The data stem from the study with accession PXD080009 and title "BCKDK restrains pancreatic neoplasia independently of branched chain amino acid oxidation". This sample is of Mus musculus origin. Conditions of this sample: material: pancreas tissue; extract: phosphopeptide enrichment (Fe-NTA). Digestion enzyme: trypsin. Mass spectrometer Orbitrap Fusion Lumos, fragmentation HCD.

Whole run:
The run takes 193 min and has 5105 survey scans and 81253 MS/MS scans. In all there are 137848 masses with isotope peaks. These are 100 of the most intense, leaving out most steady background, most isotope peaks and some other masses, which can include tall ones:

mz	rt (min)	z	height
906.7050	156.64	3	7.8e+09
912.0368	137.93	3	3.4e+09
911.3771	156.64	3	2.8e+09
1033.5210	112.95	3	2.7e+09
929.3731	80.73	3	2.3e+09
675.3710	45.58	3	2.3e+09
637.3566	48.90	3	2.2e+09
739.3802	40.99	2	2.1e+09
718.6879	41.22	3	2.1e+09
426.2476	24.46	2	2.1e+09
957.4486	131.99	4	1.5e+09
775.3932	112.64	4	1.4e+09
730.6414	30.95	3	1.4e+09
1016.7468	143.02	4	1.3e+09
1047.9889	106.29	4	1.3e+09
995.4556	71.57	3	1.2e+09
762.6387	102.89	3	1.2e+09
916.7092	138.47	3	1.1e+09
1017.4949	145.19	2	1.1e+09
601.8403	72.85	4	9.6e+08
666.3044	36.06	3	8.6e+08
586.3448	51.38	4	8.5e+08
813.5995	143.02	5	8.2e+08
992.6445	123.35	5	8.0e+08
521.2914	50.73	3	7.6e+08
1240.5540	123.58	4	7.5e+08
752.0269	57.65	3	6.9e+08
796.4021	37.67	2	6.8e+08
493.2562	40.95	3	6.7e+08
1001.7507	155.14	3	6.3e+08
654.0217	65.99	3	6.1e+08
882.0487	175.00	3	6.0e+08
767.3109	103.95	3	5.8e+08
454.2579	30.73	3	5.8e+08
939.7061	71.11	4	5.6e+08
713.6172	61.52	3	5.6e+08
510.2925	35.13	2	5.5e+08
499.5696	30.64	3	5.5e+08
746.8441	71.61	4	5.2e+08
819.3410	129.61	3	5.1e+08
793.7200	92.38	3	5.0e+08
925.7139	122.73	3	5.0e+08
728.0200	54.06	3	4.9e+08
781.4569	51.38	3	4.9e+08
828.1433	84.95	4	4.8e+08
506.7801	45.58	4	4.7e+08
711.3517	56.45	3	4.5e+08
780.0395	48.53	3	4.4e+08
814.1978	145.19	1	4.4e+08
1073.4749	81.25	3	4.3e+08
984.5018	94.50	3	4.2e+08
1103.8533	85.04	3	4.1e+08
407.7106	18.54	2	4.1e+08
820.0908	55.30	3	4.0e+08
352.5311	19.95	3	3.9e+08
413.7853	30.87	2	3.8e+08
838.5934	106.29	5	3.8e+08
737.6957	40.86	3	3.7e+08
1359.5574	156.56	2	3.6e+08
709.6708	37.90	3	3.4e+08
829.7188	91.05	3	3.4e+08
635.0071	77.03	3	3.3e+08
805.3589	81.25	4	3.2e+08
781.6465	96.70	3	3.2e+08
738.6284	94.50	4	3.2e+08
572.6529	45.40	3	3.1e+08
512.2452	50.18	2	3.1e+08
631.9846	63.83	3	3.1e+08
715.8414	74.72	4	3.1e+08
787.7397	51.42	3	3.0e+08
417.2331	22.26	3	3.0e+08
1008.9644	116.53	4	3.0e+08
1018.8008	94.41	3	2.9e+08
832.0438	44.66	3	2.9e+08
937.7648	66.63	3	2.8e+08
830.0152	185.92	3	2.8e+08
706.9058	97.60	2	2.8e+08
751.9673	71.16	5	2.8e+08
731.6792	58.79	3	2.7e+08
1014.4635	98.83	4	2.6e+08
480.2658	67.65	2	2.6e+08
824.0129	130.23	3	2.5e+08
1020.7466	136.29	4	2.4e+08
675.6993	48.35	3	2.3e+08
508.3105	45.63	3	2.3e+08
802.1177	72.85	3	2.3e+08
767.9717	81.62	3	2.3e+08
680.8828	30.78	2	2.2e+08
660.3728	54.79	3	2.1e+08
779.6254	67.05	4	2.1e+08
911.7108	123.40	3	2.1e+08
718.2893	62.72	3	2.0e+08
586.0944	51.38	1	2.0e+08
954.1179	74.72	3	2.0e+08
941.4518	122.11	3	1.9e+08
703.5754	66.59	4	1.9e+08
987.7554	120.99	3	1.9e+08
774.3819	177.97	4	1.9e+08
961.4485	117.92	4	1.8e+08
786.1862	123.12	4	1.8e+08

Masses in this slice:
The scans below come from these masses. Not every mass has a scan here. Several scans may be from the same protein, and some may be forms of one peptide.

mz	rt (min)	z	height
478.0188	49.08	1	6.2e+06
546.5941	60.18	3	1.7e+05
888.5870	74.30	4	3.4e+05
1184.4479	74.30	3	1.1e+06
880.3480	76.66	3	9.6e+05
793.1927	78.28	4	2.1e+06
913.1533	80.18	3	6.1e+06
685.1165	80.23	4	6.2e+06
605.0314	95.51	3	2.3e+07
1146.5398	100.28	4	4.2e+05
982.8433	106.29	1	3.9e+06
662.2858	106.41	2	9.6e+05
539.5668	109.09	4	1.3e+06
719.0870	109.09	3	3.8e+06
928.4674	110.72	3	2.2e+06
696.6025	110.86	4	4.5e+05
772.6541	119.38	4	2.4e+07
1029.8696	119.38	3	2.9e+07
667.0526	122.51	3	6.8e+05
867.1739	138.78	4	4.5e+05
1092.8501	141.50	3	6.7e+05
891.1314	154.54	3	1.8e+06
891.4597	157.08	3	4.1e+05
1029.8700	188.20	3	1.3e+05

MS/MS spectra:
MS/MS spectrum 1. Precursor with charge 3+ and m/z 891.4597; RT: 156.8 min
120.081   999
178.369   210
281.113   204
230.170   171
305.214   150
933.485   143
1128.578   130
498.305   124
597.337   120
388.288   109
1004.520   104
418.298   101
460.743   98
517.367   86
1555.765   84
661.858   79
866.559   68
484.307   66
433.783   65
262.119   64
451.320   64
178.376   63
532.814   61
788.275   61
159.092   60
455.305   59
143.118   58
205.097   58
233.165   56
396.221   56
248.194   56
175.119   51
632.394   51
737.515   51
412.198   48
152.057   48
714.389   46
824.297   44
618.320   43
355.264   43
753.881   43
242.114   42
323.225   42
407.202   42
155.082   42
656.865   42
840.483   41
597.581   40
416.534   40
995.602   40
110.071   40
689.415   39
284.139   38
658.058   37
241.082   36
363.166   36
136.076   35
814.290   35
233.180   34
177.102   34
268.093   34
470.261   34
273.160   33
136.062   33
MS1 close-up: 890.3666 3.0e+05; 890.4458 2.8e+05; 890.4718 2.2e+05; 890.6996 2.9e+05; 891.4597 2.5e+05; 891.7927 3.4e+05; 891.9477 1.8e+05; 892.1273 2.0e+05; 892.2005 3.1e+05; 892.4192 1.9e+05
Assigned peaks:
ion	m/z
y1	175.119
y5	618.320
y9	1128.578
y13	1555.765
b1	418.298
b2	517.367
b3	632.394
b4	689.415
b6	933.485
b7	1004.520
immonium W	159.092
cleaved tag	305.214
ID: (tmtpro)-IVN(deam)GEDAIPGSWPWQVSLQDR
Certainty: 99%

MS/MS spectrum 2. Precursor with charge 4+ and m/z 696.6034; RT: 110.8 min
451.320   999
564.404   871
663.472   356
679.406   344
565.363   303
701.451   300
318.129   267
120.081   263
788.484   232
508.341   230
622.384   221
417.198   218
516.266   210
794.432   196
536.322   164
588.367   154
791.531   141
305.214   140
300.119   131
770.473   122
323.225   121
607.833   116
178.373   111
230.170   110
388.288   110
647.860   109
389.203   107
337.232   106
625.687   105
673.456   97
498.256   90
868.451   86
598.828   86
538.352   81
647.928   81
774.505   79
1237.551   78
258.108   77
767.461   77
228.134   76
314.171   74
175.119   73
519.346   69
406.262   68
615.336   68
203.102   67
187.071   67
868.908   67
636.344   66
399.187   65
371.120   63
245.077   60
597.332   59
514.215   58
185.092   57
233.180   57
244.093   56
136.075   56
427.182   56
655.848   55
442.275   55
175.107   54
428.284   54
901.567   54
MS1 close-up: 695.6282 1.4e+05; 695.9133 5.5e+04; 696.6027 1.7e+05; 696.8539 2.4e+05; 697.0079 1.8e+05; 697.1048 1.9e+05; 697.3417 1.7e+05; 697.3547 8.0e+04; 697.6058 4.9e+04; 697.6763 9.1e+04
Assigned peaks:
ion	m/z
y1	451.320
y2	564.404
y3	663.472
y4	791.531
b2	203.102
b3	318.129
b4	417.198
b5	516.266
b6	615.336
y4-NH3	774.505
b2-H2O	185.092
b3-H2O	300.119
b4-H2O	399.187
b5-H2O	498.256
a2	175.107
a4	389.203
int(GE)	187.071
int(VQ)	228.134
int(DQ)	244.093
int(DE)	245.077
int(AGE)	258.108
int(DVV)	314.171
immonium F	120.081
cleaved tag	305.214
ID: TTDVVVAGEFDQGSDEENVQVLK(tmtpro)
Certainty: 90%

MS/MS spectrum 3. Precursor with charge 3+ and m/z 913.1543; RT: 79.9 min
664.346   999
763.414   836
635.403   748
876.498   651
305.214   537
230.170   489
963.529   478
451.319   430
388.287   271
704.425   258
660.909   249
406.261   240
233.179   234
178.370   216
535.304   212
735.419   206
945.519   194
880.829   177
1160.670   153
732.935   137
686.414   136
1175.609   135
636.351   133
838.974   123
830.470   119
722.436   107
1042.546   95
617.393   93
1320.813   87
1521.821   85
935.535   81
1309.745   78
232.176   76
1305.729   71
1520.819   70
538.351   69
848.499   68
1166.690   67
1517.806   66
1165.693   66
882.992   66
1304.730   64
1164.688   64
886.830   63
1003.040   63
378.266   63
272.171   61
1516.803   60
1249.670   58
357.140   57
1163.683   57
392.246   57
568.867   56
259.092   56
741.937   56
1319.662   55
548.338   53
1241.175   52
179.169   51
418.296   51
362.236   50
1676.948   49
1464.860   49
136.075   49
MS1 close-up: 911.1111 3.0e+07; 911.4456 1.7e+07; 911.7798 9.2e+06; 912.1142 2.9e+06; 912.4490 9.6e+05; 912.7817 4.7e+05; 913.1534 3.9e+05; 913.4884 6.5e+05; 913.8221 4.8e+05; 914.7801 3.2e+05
Assigned peaks:
ion	m/z
y1	451.319
y2	538.351
y3	635.403
b1	406.261
b2	535.304
b3	664.346
b4	763.414
b5	876.498
b6	963.529
b8	1175.609
b10	1319.662
y3-H2O	617.393
y4-H3PO4	704.425
y5-H3PO4++	568.867
y7-H3PO4	1320.813
y7-H3PO4++	660.909
y9-H3PO4	1464.860
y9-H3PO4++	732.935
y11-H3PO4	1676.948
y11-H3PO4++	838.974
b6-H2O	945.519
b14-H3PO4++	1003.040
a1	378.266
a3	636.351
a4	735.419
a5	848.499
a6	935.535
int(EE)	259.092
int(SPDG)	357.140
cleaved tag	305.214
ID: (tmtpro)-TEEVLSPDGSPSK(tmtpro)S(ph)PSK(tmtpro)
Certainty: 90%
Also possible: (tmtpro)-TEEVLSPDGSPS(ph)K(tmtpro)SPSK(tmtpro) (confidence 5%)

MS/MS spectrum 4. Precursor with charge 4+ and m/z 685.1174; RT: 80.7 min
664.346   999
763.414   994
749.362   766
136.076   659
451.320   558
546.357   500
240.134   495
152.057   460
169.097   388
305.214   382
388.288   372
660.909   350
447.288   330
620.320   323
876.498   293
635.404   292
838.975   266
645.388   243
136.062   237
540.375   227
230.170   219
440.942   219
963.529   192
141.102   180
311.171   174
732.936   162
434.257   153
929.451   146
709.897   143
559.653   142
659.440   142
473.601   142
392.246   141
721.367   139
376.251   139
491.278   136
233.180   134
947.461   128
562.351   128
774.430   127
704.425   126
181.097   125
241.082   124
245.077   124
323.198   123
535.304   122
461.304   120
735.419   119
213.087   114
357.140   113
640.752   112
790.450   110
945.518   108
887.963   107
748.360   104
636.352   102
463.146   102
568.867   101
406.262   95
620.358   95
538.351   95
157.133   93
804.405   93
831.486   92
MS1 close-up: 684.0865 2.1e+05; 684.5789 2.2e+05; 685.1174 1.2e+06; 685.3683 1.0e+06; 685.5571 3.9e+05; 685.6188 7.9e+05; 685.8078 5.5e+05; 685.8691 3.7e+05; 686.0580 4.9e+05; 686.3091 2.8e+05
The same neutral mass as scan 3, at another charge. Shared peaks include that scan's b2, b3, b4, b5, b6, y1, y2 and y3.
Assigned peaks:
ion	m/z
y1	451.320
y2	538.351
y3	635.404
y7++	709.897
y7+++	473.601
y11++	887.963
b1	406.262
b2	535.304
b3	664.346
b4	763.414
b5	876.498
b6	963.529
y4-H3PO4	704.425
y5-H3PO4++	568.867
y7-H3PO4++	660.909
y9-H3PO4++	732.936
y10-H3PO4++	790.450
y11-H3PO4++	838.975
b6-H2O	945.518
a3	636.352
a4	735.419
int(SPDG)	357.140
cleaved tag	305.214
ID: (tmtpro)-TEEVLSPDGSPSK(tmtpro)S(ph)PSK(tmtpro)
Certainty: 98%

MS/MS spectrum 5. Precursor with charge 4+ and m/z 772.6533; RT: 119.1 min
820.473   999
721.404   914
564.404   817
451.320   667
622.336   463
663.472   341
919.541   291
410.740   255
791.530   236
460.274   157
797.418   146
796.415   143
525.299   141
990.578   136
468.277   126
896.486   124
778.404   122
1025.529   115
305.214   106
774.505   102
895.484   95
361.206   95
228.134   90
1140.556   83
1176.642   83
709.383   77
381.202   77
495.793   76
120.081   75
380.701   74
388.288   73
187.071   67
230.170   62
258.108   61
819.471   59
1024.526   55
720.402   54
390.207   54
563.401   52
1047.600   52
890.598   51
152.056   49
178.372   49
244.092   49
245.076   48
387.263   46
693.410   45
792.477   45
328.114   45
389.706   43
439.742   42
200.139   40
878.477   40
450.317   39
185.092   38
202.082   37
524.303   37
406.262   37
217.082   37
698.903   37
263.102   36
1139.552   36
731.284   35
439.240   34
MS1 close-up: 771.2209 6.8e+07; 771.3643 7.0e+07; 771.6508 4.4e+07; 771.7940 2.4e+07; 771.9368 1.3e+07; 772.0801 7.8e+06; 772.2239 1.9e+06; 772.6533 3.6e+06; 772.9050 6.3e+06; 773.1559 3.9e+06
Against scan 2, this peptide measures about 304.20 Da heavier. The peaks in common include that scan's y1, y2, y3 and y4. Shifted by that mass: that scan's b3 to 622.336, b4 to 721.404, b5 to 820.473, b6 to 919.541.
Assigned peaks:
ion	m/z
y1	451.320
y2	564.404
y3	663.472
y4	791.530
y5	890.598
b1	406.262
b3	622.336
b4	721.404
b5	820.473
b6	919.541
b7	990.578
b8	1047.600
b9	1176.642
y4-NH3	774.505
a4	693.410
a5	792.477
int(GE)	187.071
int(VQ-CO)	200.139
int(TD)	217.082
int(VQ)	228.134
int(DQ)	244.092
int(DE)	245.076
int(AGE)	258.108
int(FD)	263.102
immonium F	120.081
cleaved tag	305.214
ID: (tmtpro)-TTDVVVAGEFDQGSDEENVQVLK(tmtpro)
Certainty: 99%

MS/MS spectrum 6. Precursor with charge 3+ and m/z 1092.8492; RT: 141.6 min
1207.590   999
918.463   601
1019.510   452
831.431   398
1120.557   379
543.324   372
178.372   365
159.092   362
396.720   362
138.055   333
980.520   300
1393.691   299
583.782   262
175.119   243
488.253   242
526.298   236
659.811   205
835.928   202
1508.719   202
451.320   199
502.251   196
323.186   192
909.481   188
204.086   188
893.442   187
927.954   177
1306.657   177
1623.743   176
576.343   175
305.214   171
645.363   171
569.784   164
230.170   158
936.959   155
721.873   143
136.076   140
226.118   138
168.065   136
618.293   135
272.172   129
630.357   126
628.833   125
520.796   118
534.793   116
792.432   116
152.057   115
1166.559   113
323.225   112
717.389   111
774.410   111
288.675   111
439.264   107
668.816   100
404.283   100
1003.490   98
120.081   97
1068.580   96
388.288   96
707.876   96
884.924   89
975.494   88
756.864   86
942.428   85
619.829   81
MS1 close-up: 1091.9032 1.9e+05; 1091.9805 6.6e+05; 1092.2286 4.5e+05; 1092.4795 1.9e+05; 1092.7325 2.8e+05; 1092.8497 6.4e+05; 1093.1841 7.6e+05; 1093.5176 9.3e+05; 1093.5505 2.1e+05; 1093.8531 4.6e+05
Assigned peaks:
ion	m/z
y1	175.119
y5	543.324
y6	630.357
y7	717.389
y8	774.410
y9	831.431
y10	918.463
y11	1019.510
y12	1120.557
y13	1207.590
y14	1306.657
y15	1393.691
y16	1508.719
y17	1623.743
b2	576.343
b2++	288.675
b5	1003.490
b5++	502.251
b6	1166.559
b6++	583.782
b11++	884.924
b12++	942.428
y5-NH3	526.298
b3-H3PO4	645.363
b3-H3PO4++	323.186
b4-H3PO4	792.432
b4-H3PO4++	396.720
b6-H3PO4	1068.580
b6-H3PO4++	534.793
b7-H2O++	618.293
b8-H3PO4++	628.833
b8-H2O++	668.816
b9-H3PO4++	721.873
b11-H3PO4++	835.928
b12-H3PO4++	893.442
b13-H3PO4++	936.959
a5	975.494
int(STWL)	488.253
immonium F	120.081
immonium Y	136.076
immonium W	159.092
cleaved tag	305.214
ID: (tmtpro)-RDS(ph)FLYSTWLDDSVSTTSGGSSPGLTR
Certainty: 99%

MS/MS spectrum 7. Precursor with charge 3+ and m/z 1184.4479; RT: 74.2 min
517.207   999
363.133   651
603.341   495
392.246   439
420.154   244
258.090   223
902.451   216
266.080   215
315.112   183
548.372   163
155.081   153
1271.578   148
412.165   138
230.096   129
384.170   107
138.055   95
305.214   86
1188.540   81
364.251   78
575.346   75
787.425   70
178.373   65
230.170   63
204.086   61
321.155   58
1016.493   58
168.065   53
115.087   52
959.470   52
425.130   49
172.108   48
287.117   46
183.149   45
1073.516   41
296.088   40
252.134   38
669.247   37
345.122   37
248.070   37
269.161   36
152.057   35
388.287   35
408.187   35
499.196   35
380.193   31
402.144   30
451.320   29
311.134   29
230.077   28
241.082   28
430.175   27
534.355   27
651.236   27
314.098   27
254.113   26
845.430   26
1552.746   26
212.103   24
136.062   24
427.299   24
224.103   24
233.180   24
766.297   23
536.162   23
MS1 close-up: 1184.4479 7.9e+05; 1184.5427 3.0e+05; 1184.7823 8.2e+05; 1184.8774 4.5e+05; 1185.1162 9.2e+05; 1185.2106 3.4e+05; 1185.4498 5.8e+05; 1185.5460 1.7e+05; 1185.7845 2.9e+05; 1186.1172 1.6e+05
Assigned peaks:
ion	m/z
y2	266.080
y3	363.133
y4	420.154
y5	517.207
b1	392.246
b3	603.341
b5	787.425
b6	902.451
b7	959.470
b8	1016.493
b9	1073.516
b10	1188.540
y2-H2O	248.070
y3-H2O	345.122
y4-H2O	402.144
y5-H2O	499.196
b11-H3PO4	1271.578
b14-H3PO4	1552.746
a1	364.251
a3	575.346
int(PG)	155.081
int(PN)	212.103
int(DGG)	230.077
int(PC(cam)-CO)	230.096
int(PGP)	252.134
int(PC(cam))	258.090
int(GPC(cam))	315.112
int(PGPC(cam))	412.165
cleaved tag	305.214
ID: (tmtpro)-SPNPSDGGGDT(ph)PLAQS(ph)DEEDGDDGGAEPGPC(cam)S
Certainty: 90%

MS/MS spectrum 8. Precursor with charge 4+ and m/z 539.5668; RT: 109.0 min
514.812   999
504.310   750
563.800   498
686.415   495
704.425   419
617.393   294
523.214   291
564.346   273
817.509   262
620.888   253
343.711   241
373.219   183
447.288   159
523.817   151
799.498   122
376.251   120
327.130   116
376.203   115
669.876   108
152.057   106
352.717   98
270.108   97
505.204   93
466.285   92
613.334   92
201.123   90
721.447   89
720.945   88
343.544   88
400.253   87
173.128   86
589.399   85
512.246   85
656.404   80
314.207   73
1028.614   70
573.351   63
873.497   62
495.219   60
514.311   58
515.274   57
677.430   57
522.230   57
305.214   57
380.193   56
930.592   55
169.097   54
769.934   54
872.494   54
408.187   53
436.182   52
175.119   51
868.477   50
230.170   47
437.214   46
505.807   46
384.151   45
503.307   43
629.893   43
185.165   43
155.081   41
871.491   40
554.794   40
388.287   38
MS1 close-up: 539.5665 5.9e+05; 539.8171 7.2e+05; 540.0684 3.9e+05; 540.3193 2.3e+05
Assigned peaks:
ion	m/z
y1	175.119
y3	373.219
y6++	515.274
y7++	563.800
y7+++	376.203
y8++	613.334
y9++	669.876
y11++	769.934
b1	376.251
b2	447.288
b3	504.310
b4	617.393
b5	704.425
b6	817.509
b7	930.592
y6-H3PO4++	466.285
y7-H3PO4	1028.614
y7-H3PO4++	514.812
y7-H2O++	554.794
y8-H3PO4++	564.346
y9-H3PO4++	620.888
y10-H3PO4++	677.430
y11-H3PO4++	720.945
b5-H2O	686.415
b6-H2O	799.498
a4	589.399
int(PG)	155.081
int(IS-CO)	173.128
int(IS)	201.123
int(ISL)	314.207
cleaved tag	305.214
y11-H3PO4++ M+1	721.447
ID: (tmtpro)-AAGISLIVPGK(tmtpro)S(ph)PTR
Certainty: 98%

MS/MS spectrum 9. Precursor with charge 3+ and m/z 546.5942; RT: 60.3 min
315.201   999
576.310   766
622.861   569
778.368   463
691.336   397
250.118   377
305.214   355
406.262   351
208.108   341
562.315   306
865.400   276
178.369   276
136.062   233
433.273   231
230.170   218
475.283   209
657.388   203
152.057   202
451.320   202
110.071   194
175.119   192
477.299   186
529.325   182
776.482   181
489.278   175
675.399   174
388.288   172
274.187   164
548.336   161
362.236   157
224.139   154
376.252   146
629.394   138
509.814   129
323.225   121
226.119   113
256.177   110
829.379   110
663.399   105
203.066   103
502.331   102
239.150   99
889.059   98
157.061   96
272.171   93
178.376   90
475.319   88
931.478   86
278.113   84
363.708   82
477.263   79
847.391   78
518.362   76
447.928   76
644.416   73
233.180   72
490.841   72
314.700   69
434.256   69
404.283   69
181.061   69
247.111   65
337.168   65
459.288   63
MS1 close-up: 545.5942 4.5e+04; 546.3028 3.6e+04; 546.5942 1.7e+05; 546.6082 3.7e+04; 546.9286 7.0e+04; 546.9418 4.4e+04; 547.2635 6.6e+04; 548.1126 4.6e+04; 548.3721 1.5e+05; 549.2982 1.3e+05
Assigned peaks:
ion	m/z
y1	175.119
y4	489.278
y5	576.310
y6	691.336
y7	778.368
y8	865.400
b1	406.262
y6-H2O++	337.168
y8-H2O	847.391
b2-H3PO4	475.283
b3-H3PO4	562.315
b4-H3PO4	675.399
cleaved tag	305.214
ID: (tmtpro)-TS(ph)SLSSDSSNLR
Certainty: 50%
Also possible: (tmtpro)-TSS(ph)LSSDSSNLR (confidence 45%)

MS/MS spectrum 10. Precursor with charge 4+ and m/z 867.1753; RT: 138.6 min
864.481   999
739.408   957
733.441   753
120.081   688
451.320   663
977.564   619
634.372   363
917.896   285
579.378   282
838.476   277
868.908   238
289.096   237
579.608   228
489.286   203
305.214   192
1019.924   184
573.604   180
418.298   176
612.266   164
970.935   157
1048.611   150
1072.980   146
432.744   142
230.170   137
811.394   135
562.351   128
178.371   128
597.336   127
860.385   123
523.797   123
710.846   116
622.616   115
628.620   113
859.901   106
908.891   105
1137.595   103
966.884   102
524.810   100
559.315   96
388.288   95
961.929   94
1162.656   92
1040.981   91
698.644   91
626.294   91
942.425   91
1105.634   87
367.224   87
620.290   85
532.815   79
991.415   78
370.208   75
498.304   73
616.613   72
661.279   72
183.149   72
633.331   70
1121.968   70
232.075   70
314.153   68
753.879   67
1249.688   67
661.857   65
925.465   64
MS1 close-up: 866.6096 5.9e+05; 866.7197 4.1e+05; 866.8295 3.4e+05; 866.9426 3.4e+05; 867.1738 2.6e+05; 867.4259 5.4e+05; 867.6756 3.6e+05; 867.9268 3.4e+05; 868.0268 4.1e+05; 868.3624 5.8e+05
Assigned peaks:
ion	m/z
y1	451.320
y2	579.378
y3	739.408
y3++	370.208
y4	838.476
y6	1048.611
y6++	524.810
y7	1105.634
y8	1162.656
y9	1249.688
b1	418.298
b3	634.372
b4	733.441
b5	864.481
b6	977.564
b7	1137.595
y2-NH3	562.351
int(C(cam)A)	232.075
int(C(cam)Q)	289.096
cleaved tag	305.214
ID: (tmtpro)-ITDVMIC(cam)AGASGVSSC(cam)MGDSGGPLVC(cam)QK(tmtpro)
Certainty: 99%

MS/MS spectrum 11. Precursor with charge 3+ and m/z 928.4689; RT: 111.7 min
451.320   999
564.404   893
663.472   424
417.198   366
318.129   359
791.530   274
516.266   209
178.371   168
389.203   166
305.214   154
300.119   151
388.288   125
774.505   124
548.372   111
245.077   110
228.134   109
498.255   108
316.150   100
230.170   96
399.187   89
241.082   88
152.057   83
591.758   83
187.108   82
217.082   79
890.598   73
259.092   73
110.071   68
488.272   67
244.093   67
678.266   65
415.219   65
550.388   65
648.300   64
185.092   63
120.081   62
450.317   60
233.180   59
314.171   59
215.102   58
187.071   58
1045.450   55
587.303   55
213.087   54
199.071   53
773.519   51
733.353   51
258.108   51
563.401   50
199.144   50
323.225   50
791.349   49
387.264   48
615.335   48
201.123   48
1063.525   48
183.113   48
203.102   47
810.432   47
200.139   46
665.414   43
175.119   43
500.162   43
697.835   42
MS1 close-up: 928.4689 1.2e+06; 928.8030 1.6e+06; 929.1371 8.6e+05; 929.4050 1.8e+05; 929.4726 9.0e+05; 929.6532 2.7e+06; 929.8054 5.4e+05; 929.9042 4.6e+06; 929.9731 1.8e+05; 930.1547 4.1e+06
The same neutral mass as scan 2, in a different charge state. Shared peaks include that scan's b3, b4, b5, b6, y1, y2, y3 and y4.
Assigned peaks:
ion	m/z
y1	451.320
y2	564.404
y3	663.472
y4	791.530
y5	890.598
b2	203.102
b3	318.129
b4	417.198
b5	516.266
b6	615.335
y4-H2O	773.519
y4-NH3	774.505
b2-H2O	185.092
b3-H2O	300.119
b4-H2O	399.187
b5-H2O	498.255
a4	389.203
a5	488.272
int(GE)	187.071
int(DV-CO)	187.108
int(TD-H2O)	199.071
int(VV)	199.144
int(VQ-CO)	200.139
int(DV)	215.102
int(TD)	217.082
int(VQ)	228.134
int(EE-H2O)	241.082
int(DQ)	244.093
int(DE)	245.077
int(AGE)	258.108
int(EE)	259.092
int(DVV)	314.171
int(TDV)	316.150
int(TDVV)	415.219
immonium F	120.081
cleaved tag	305.214
ID: TTDVVVAGEFDQGSDEENVQVLK(tmtpro)
Certainty: 90%

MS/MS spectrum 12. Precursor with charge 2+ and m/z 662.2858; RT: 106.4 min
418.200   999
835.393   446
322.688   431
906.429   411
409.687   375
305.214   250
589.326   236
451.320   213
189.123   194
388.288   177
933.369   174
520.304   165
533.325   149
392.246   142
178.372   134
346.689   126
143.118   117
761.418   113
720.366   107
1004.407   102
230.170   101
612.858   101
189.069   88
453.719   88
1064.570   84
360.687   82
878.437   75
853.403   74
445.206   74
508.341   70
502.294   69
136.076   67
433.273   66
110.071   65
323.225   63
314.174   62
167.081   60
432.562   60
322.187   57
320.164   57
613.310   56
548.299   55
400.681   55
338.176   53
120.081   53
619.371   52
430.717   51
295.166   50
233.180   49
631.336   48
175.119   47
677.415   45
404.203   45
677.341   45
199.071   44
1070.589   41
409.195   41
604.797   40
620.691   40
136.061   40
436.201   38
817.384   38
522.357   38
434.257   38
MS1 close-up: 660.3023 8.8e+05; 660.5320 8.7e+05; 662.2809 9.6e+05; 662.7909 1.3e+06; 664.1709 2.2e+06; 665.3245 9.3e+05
Assigned peaks:
ion	m/z
y2	189.123
y3	320.164
b1	392.246
b2	520.304
b5	933.369
b6	1004.407
b2-H2O	502.294
b3-H3PO4	589.326
b4-H3PO4	720.366
b5-H3PO4	835.393
b6-H3PO4	906.429
cleaved tag	305.214
ID: (tmtpro)-SQS(ph)MDAMGL
Certainty: 99%

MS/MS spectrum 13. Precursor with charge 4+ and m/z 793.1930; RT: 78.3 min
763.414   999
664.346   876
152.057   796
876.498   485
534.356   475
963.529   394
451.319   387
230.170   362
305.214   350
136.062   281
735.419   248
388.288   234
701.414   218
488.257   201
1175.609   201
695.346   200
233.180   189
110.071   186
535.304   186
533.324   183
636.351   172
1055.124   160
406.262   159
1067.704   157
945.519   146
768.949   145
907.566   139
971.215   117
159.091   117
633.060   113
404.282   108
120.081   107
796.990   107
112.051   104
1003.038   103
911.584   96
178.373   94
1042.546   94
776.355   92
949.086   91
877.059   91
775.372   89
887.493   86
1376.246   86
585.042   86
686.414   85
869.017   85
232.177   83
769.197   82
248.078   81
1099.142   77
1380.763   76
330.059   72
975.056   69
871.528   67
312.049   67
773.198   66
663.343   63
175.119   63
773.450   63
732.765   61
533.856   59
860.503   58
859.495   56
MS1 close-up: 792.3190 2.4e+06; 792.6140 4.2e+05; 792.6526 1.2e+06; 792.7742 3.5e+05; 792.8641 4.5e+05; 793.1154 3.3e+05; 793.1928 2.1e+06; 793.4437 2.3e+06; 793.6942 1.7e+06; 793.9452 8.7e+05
Compared with scan 3, the neutral mass is about 432.30 Da heavier. The peaks in common include that scan's b1, b2, b3, b4, b5, b6, b8 and y1. Moved by the same mass: that scan's y3 to 1067.704 (y4 here).
Assigned peaks:
ion	m/z
y1	451.319
y4	1067.704
y4++	534.356
b1	406.262
b2	535.304
b3	664.346
b4	763.414
b5	876.498
b6	963.529
b8	1175.609
y7-NH3++	869.017
y8-H3PO4++	877.059
y10-H3PO4++	949.086
y12-H3PO4++	1055.124
b6-H2O	945.519
b14-H3PO4++	1003.038
a3	636.351
a4	735.419
cleaved tag	305.214
ID: (tmtpro)-TEEVLSPDGSPSK(tmtpro)S(ph)PSK(tmtpro)K(tmtpro)
Certainty: 80%
Also possible: (tmtpro)-TEEVLSPDGSPS(ph)K(tmtpro)SPSK(tmtpro)K(tmtpro) (confidence 10%); (tmtpro)-TEEVLSPDGS(ph)PSK(tmtpro)SPSK(tmtpro)K(tmtpro) (confidence 5%)

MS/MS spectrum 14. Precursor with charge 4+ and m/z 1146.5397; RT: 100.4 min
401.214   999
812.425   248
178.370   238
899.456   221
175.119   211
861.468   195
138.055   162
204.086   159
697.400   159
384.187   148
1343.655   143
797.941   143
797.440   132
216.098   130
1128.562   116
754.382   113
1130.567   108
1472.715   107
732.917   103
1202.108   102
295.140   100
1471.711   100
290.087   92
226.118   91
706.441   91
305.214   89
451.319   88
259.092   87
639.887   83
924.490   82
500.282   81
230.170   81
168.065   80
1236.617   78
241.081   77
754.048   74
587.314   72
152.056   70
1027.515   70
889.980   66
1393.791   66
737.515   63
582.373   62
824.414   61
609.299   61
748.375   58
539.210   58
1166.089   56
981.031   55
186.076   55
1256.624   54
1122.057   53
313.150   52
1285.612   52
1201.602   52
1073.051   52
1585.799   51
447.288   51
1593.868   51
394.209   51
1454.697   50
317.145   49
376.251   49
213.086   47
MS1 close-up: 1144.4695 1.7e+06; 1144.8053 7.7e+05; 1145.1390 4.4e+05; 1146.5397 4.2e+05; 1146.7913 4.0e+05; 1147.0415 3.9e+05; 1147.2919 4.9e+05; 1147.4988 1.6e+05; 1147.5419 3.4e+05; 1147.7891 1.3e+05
Assigned peaks:
ion	m/z
y1	175.119
y3	401.214
y4	500.282
y5	587.314
y7	812.425
y8	899.456
y9	1027.515
y10	1128.562
y11	1256.624
y12	1343.655
y13	1471.711
b1	737.515
b5++	582.373
b6++	639.887
b7	1393.791
b7++	697.400
b8++	732.917
b9	1593.868
b9++	797.440
b10++	861.468
b11++	889.980
y3-NH3	384.187
y13-NH3	1454.697
b12-H3PO4++	924.490
b13-H3PO4++	981.031
int(QS)	216.098
int(PQ)	226.118
int(QSP-H2O)	295.140
int(QSP)	313.150
int(SQT)	317.145
cleaved tag	305.214
b9++ M+1	797.941
y13 M+1	1472.715
ID: (tmtpro)-K(tmtpro)QQGLDDAEQGS(ph)LSDDAASVS(ph)QIQSQTQSPQSVPER
Certainty: 35%
Also possible: (tmtpro)-K(tmtpro)QQGLDDAEQGS(ph)LSDDAAS(ph)VSQIQSQTQSPQSVPER (confidence 35%); (tmtpro)-K(tmtpro)QQGLDDAEQGS(ph)LS(ph)DDAASVSQIQSQTQSPQSVPER (confidence 25%)

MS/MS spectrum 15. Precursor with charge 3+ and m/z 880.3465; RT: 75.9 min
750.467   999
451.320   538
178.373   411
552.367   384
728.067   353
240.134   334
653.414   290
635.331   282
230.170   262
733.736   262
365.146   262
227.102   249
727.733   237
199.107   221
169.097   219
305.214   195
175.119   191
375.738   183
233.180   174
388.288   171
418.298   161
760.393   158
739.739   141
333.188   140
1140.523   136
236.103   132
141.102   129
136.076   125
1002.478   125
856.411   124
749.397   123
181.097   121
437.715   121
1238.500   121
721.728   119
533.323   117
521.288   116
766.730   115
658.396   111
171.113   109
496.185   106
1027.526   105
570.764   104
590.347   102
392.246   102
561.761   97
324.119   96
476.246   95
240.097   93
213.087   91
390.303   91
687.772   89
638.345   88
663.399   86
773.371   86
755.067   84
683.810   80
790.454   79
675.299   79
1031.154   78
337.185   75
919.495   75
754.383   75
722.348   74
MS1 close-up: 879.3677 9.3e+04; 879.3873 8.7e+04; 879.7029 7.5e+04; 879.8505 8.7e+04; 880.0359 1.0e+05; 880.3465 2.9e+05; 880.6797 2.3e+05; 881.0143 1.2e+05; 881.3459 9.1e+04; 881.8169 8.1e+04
Assigned peaks:
ion	m/z
y1	451.320
y2	552.367
y3	653.414
y4	750.467
y4++	375.738
b1	392.246
b2	521.288
b3	635.331
cleaved tag	305.214
ID: (tmtpro)-SENS(ph)S(ph)TQS(ph)S(ph)PEMPTTK(tmtpro)
Certainty: 40%
Also possible: (tmtpro)-SENS(ph)S(ph)T(ph)QSS(ph)PEMPTTK(tmtpro) (confidence 15%); (tmtpro)-SENS(ph)ST(ph)QS(ph)S(ph)PEMPTTK(tmtpro) (confidence 15%); (tmtpro)-SENSS(ph)T(ph)QS(ph)S(ph)PEMPTTK(tmtpro) (confidence 10%)

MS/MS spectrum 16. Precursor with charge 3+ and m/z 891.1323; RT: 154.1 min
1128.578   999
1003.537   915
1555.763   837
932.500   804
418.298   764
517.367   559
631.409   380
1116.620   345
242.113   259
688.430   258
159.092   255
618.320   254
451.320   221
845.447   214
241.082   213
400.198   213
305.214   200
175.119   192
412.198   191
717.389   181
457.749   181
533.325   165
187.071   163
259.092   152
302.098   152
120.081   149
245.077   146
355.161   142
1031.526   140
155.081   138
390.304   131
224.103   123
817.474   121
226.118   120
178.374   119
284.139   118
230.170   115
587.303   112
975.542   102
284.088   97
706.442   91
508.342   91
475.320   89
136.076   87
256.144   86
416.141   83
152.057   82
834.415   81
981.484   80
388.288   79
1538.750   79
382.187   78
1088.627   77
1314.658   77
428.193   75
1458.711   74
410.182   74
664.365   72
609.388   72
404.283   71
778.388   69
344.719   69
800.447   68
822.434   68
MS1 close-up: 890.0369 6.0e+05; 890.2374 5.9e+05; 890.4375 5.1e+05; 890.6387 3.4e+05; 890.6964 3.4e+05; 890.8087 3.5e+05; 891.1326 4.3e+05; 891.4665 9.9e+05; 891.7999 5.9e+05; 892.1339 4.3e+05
Against scan 1, the neutral mass is about 0.98 Da lighter. Recurring here: that scan's b1, b2, y1, y5, y9 and y13. Moved by the same mass: scan 1's b3 to 631.409, b4 to 688.430, b6 to 932.500, b7 to 1003.537.
Assigned peaks:
ion	m/z
y1	175.119
y5	618.320
y6	717.389
y7	845.447
y8	1031.526
y9	1128.578
y10	1314.658
y12	1458.711
y13	1555.763
y13++	778.388
b1	418.298
b2	517.367
b3	631.409
b4	688.430
b5	817.474
b6	932.500
b7	1003.537
b8	1116.620
y3-H2O	400.198
y13-NH3	1538.750
b5-NH3	800.447
a1	390.304
a7	975.542
a8	1088.627
int(PG)	155.081
int(GE)	187.071
int(PGS-H2O)	224.103
int(PGS)	242.113
int(ED)	245.077
int(WP-CO)	256.144
int(GED-H2O)	284.088
int(WP)	284.139
int(GED)	302.098
int(PWQ)	412.198
int(NGED)	416.141
int(PGSW)	428.193
immonium W	159.092
cleaved tag	305.214
ID: (tmtpro)-IVNGEDAIPGSWPWQVSLQDR
Certainty: 99%

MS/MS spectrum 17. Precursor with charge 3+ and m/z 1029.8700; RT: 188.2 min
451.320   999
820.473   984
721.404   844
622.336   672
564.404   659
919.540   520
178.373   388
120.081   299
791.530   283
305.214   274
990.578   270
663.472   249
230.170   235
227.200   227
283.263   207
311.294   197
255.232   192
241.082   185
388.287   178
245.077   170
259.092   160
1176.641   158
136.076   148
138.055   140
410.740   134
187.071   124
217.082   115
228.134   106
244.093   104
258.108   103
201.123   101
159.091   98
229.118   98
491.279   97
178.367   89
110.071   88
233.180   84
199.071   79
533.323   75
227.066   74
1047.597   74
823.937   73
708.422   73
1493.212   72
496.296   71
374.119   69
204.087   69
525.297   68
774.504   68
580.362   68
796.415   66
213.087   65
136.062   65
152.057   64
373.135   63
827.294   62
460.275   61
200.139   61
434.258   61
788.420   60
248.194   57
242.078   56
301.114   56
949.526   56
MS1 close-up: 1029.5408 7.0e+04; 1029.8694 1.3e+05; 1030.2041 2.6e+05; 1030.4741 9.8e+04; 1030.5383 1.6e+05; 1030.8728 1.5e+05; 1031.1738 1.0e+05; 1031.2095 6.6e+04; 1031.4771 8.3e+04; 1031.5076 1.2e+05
Same neutral mass as scan 5, in a different charge state, but 69 min later. Shared peaks include that scan's b6, b7, b8, b9, y1, y2, y3 and y4.
Assigned peaks:
ion	m/z
y1	451.320
y2	564.404
y3	663.472
y4	791.530
b3	622.336
b4	721.404
b5	820.473
b6	919.540
b7	990.578
b8	1047.597
b9	1176.641
y4-NH3	774.504
int(GE)	187.071
int(TD-H2O)	199.071
int(VQ-CO)	200.139
int(TD)	217.082
int(DE-H2O)	227.066
int(VQ)	228.134
int(EE-H2O)	241.082
int(DQ)	244.093
int(DE)	245.077
int(AGE)	258.108
int(EE)	259.092
int(DQG)	301.114
int(EEN)	373.135
int(DEE)	374.119
immonium F	120.081
cleaved tag	305.214
ID: (tmtpro)-TTDVVVAGEFDQGSDEENVQVLK(tmtpro)
Certainty: 99%

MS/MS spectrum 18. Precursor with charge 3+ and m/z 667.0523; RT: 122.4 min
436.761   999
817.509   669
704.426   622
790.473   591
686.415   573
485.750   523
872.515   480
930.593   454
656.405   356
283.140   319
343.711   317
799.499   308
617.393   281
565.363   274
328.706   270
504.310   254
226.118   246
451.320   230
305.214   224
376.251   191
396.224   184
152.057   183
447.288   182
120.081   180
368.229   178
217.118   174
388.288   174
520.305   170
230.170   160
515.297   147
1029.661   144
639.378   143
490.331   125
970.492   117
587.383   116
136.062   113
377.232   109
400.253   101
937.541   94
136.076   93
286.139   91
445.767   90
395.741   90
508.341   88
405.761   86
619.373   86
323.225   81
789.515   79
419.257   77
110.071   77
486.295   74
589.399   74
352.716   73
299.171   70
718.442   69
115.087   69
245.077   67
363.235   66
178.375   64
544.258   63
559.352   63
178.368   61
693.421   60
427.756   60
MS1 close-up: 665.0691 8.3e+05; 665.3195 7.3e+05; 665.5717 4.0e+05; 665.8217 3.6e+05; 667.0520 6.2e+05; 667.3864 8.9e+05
Compared with scan 8, this peptide measures about 156.10 Da lighter. The peaks in common include that scan's b1, b2, b3, b4, b5, b6 and b7. Shifted by that mass, divided by the ion's charge: that scan's y3 to 217.118 (y2 here), y7++ to 485.750 (y6++ here).
Assigned peaks:
ion	m/z
y2	217.118
y6	970.492
y6++	485.750
b1	376.251
b2	447.288
b3	504.310
b4	617.393
b5	704.426
b6	817.509
b7	930.593
b8	1029.661
y3-H3PO4	286.139
y4-H3PO4	718.442
y6-H3PO4	872.515
y6-H3PO4++	436.761
b3-H2O	486.295
b5-H2O	686.415
b6-H2O	799.499
a4	589.399
a6	789.515
int(GK(tmtpro))	490.331
int(PGK(tmtpro))	587.383
cleaved tag	305.214
ID: (tmtpro)-AAGISLIVPGK(tmtpro)S(ph)PT
Certainty: 99%

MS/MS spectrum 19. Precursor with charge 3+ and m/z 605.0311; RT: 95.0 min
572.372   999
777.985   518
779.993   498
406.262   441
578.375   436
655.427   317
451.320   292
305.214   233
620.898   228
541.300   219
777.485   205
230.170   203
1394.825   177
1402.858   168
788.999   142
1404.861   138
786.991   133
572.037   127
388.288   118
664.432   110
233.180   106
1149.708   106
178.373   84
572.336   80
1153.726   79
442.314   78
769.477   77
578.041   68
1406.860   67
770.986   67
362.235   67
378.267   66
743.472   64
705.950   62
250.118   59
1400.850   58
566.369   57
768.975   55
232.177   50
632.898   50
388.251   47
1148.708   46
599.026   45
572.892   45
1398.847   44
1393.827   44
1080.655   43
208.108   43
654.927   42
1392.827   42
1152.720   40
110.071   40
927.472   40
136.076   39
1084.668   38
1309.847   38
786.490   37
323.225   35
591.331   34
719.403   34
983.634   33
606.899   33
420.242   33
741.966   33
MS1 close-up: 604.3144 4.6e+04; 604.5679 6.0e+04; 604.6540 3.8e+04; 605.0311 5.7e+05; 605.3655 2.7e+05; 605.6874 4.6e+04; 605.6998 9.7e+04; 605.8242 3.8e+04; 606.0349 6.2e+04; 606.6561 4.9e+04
Assigned peaks:
ion	m/z
y1	451.320
y2++	442.314
b1	406.262
y5-H3PO4++	606.899
y6-H3PO4	1309.847
y6-H3PO4++	655.427
b3-H3PO4	572.336
b4-H3PO4	719.403
b6-H3PO4++	632.898
a1	378.267
p-H3PO4+++	572.372
p-H2O+++	599.026
cleaved tag	305.214
ID: (tmtpro)-TPS(ph)FLK(tmtpro)K(tmtpro)
Certainty: 98%

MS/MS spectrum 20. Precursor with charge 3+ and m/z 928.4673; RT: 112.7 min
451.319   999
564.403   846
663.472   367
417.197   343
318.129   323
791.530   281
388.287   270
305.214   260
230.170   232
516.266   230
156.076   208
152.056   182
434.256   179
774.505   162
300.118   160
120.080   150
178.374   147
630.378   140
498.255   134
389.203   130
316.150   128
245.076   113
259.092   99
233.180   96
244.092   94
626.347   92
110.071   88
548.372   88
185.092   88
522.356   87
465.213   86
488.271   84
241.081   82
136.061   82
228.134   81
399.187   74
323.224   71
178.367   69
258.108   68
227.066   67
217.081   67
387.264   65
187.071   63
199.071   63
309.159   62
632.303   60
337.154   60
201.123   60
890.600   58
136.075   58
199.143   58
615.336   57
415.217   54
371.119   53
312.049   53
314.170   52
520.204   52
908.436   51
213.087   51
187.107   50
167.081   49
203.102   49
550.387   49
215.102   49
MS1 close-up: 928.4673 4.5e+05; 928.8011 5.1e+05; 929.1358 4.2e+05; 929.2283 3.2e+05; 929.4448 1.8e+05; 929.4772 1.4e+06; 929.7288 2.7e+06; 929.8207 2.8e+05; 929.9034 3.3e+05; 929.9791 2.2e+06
The same neutral mass as scan 2, in a different charge state, but 2 min later. Recurring here: that scan's b3, b4, b5, b6, y1, y2, y3 and y4.
Assigned peaks:
ion	m/z
y1	451.319
y2	564.403
y3	663.472
y4	791.530
y5	890.600
b2	203.102
b3	318.129
b4	417.197
b5	516.266
b6	615.336
y4-NH3	774.505
b2-H2O	185.092
b3-H2O	300.118
b4-H2O	399.187
b5-H2O	498.255
a4	389.203
a5	488.271
int(GE)	187.071
int(DV-CO)	187.107
int(TD-H2O)	199.071
int(VV)	199.143
int(DV)	215.102
int(TD)	217.081
int(DE-H2O)	227.066
int(VQ)	228.134
int(EE-H2O)	241.081
int(DQ)	244.092
int(DE)	245.076
int(AGE)	258.108
int(EE)	259.092
int(DVV)	314.170
int(TDV)	316.150
int(TDVV)	415.217
int(EFDQ)	520.204
immonium F	120.080
cleaved tag	305.214
ID: TTDVVVAGEFDQGSDEENVQVLK(tmtpro)
Certainty: 90%

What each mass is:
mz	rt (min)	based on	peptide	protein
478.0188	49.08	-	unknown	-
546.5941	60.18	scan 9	(tmtpro)-TS(ph)SLSSDSSNLR (site uncertain)	Dbndd2
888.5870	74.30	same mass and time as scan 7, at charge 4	(tmtpro)-SPNPSDGGGDT(ph)PLAQS(ph)DEEDGDDGGAEPGPC(cam)S	Dbndd2
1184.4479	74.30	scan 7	(tmtpro)-SPNPSDGGGDT(ph)PLAQS(ph)DEEDGDDGGAEPGPC(cam)S	Dbndd2
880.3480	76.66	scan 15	(tmtpro)-SENS(ph)S(ph)TQS(ph)S(ph)PEMPTTK(tmtpro) (site uncertain)	Rap1gap
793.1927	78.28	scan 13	(tmtpro)-TEEVLSPDGSPSK(tmtpro)S(ph)PSK(tmtpro)K(tmtpro) (site uncertain)	Add3
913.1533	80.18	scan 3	(tmtpro)-TEEVLSPDGSPSK(tmtpro)S(ph)PSK(tmtpro) (site uncertain)	Add3
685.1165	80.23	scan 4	(tmtpro)-TEEVLSPDGSPSK(tmtpro)S(ph)PSK(tmtpro)	Add3
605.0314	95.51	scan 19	(tmtpro)-TPS(ph)FLK(tmtpro)K(tmtpro)	Add3 (or a close relative)
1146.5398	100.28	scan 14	(tmtpro)-K(tmtpro)QQGLDDAEQGS(ph)LSDDAASVS(ph)QIQSQTQSPQSVPER (site uncertain)	Add3
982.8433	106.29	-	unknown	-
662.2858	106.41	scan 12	(tmtpro)-SQS(ph)MDAMGL	Rap1gap
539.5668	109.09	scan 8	(tmtpro)-AAGISLIVPGK(tmtpro)S(ph)PTR	Rap1gap
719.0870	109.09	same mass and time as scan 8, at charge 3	(tmtpro)-AAGISLIVPGK(tmtpro)S(ph)PTR	Rap1gap
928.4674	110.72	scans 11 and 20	TTDVVVAGEFDQGSDEENVQVLK(tmtpro)	Ctrb1
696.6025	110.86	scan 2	TTDVVVAGEFDQGSDEENVQVLK(tmtpro)	Ctrb1
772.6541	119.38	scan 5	(tmtpro)-TTDVVVAGEFDQGSDEENVQVLK(tmtpro)	Ctrb1
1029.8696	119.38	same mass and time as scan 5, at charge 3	(tmtpro)-TTDVVVAGEFDQGSDEENVQVLK(tmtpro)	Ctrb1
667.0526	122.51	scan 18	(tmtpro)-AAGISLIVPGK(tmtpro)S(ph)PT	Rap1gap
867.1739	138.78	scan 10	(tmtpro)-ITDVMIC(cam)AGASGVSSC(cam)MGDSGGPLVC(cam)QK(tmtpro)	Ctrb1
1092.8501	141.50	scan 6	(tmtpro)-RDS(ph)FLYSTWLDDSVSTTSGGSSPGLTR	Rap1gap
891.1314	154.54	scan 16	(tmtpro)-IVNGEDAIPGSWPWQVSLQDR	Ctrb1
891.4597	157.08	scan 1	(tmtpro)-IVN(deam)GEDAIPGSWPWQVSLQDR	Ctrb1
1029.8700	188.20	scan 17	(tmtpro)-TTDVVVAGEFDQGSDEENVQVLK(tmtpro)	Ctrb1

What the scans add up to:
- Scans 1, 2, 5, 10, 11, 16, 17 and 20: 3 peptides of Chymotrypsinogen B (Ctrb1, Q9CR35). These scans cover residues 34-54, 80-102 and 194-221 of its 263 residues.
- Scans 3, 4, 13, 14 and 19: 4 peptides of Gamma-adducin (Add3, Q9QYB5). These scans cover residues 572-607, 668-685 and 691-697 of its 706 residues. 1 of the peptides could also come from a close relative.
- Scans 6, 8, 12, 15 and 18: 5 peptides of Rap1 GTPase-activating protein 1 (Rap1gap, A2ALS5). These scans cover residues 439-447, 473-487, 534-549 and 604-630 of its 663 residues.
- Scans 7 and 9: 2 peptides of Dysbindin domain-containing protein 2 (Dbndd2, Q9CRD4). These scans cover residues 115-158 of its 158 residues.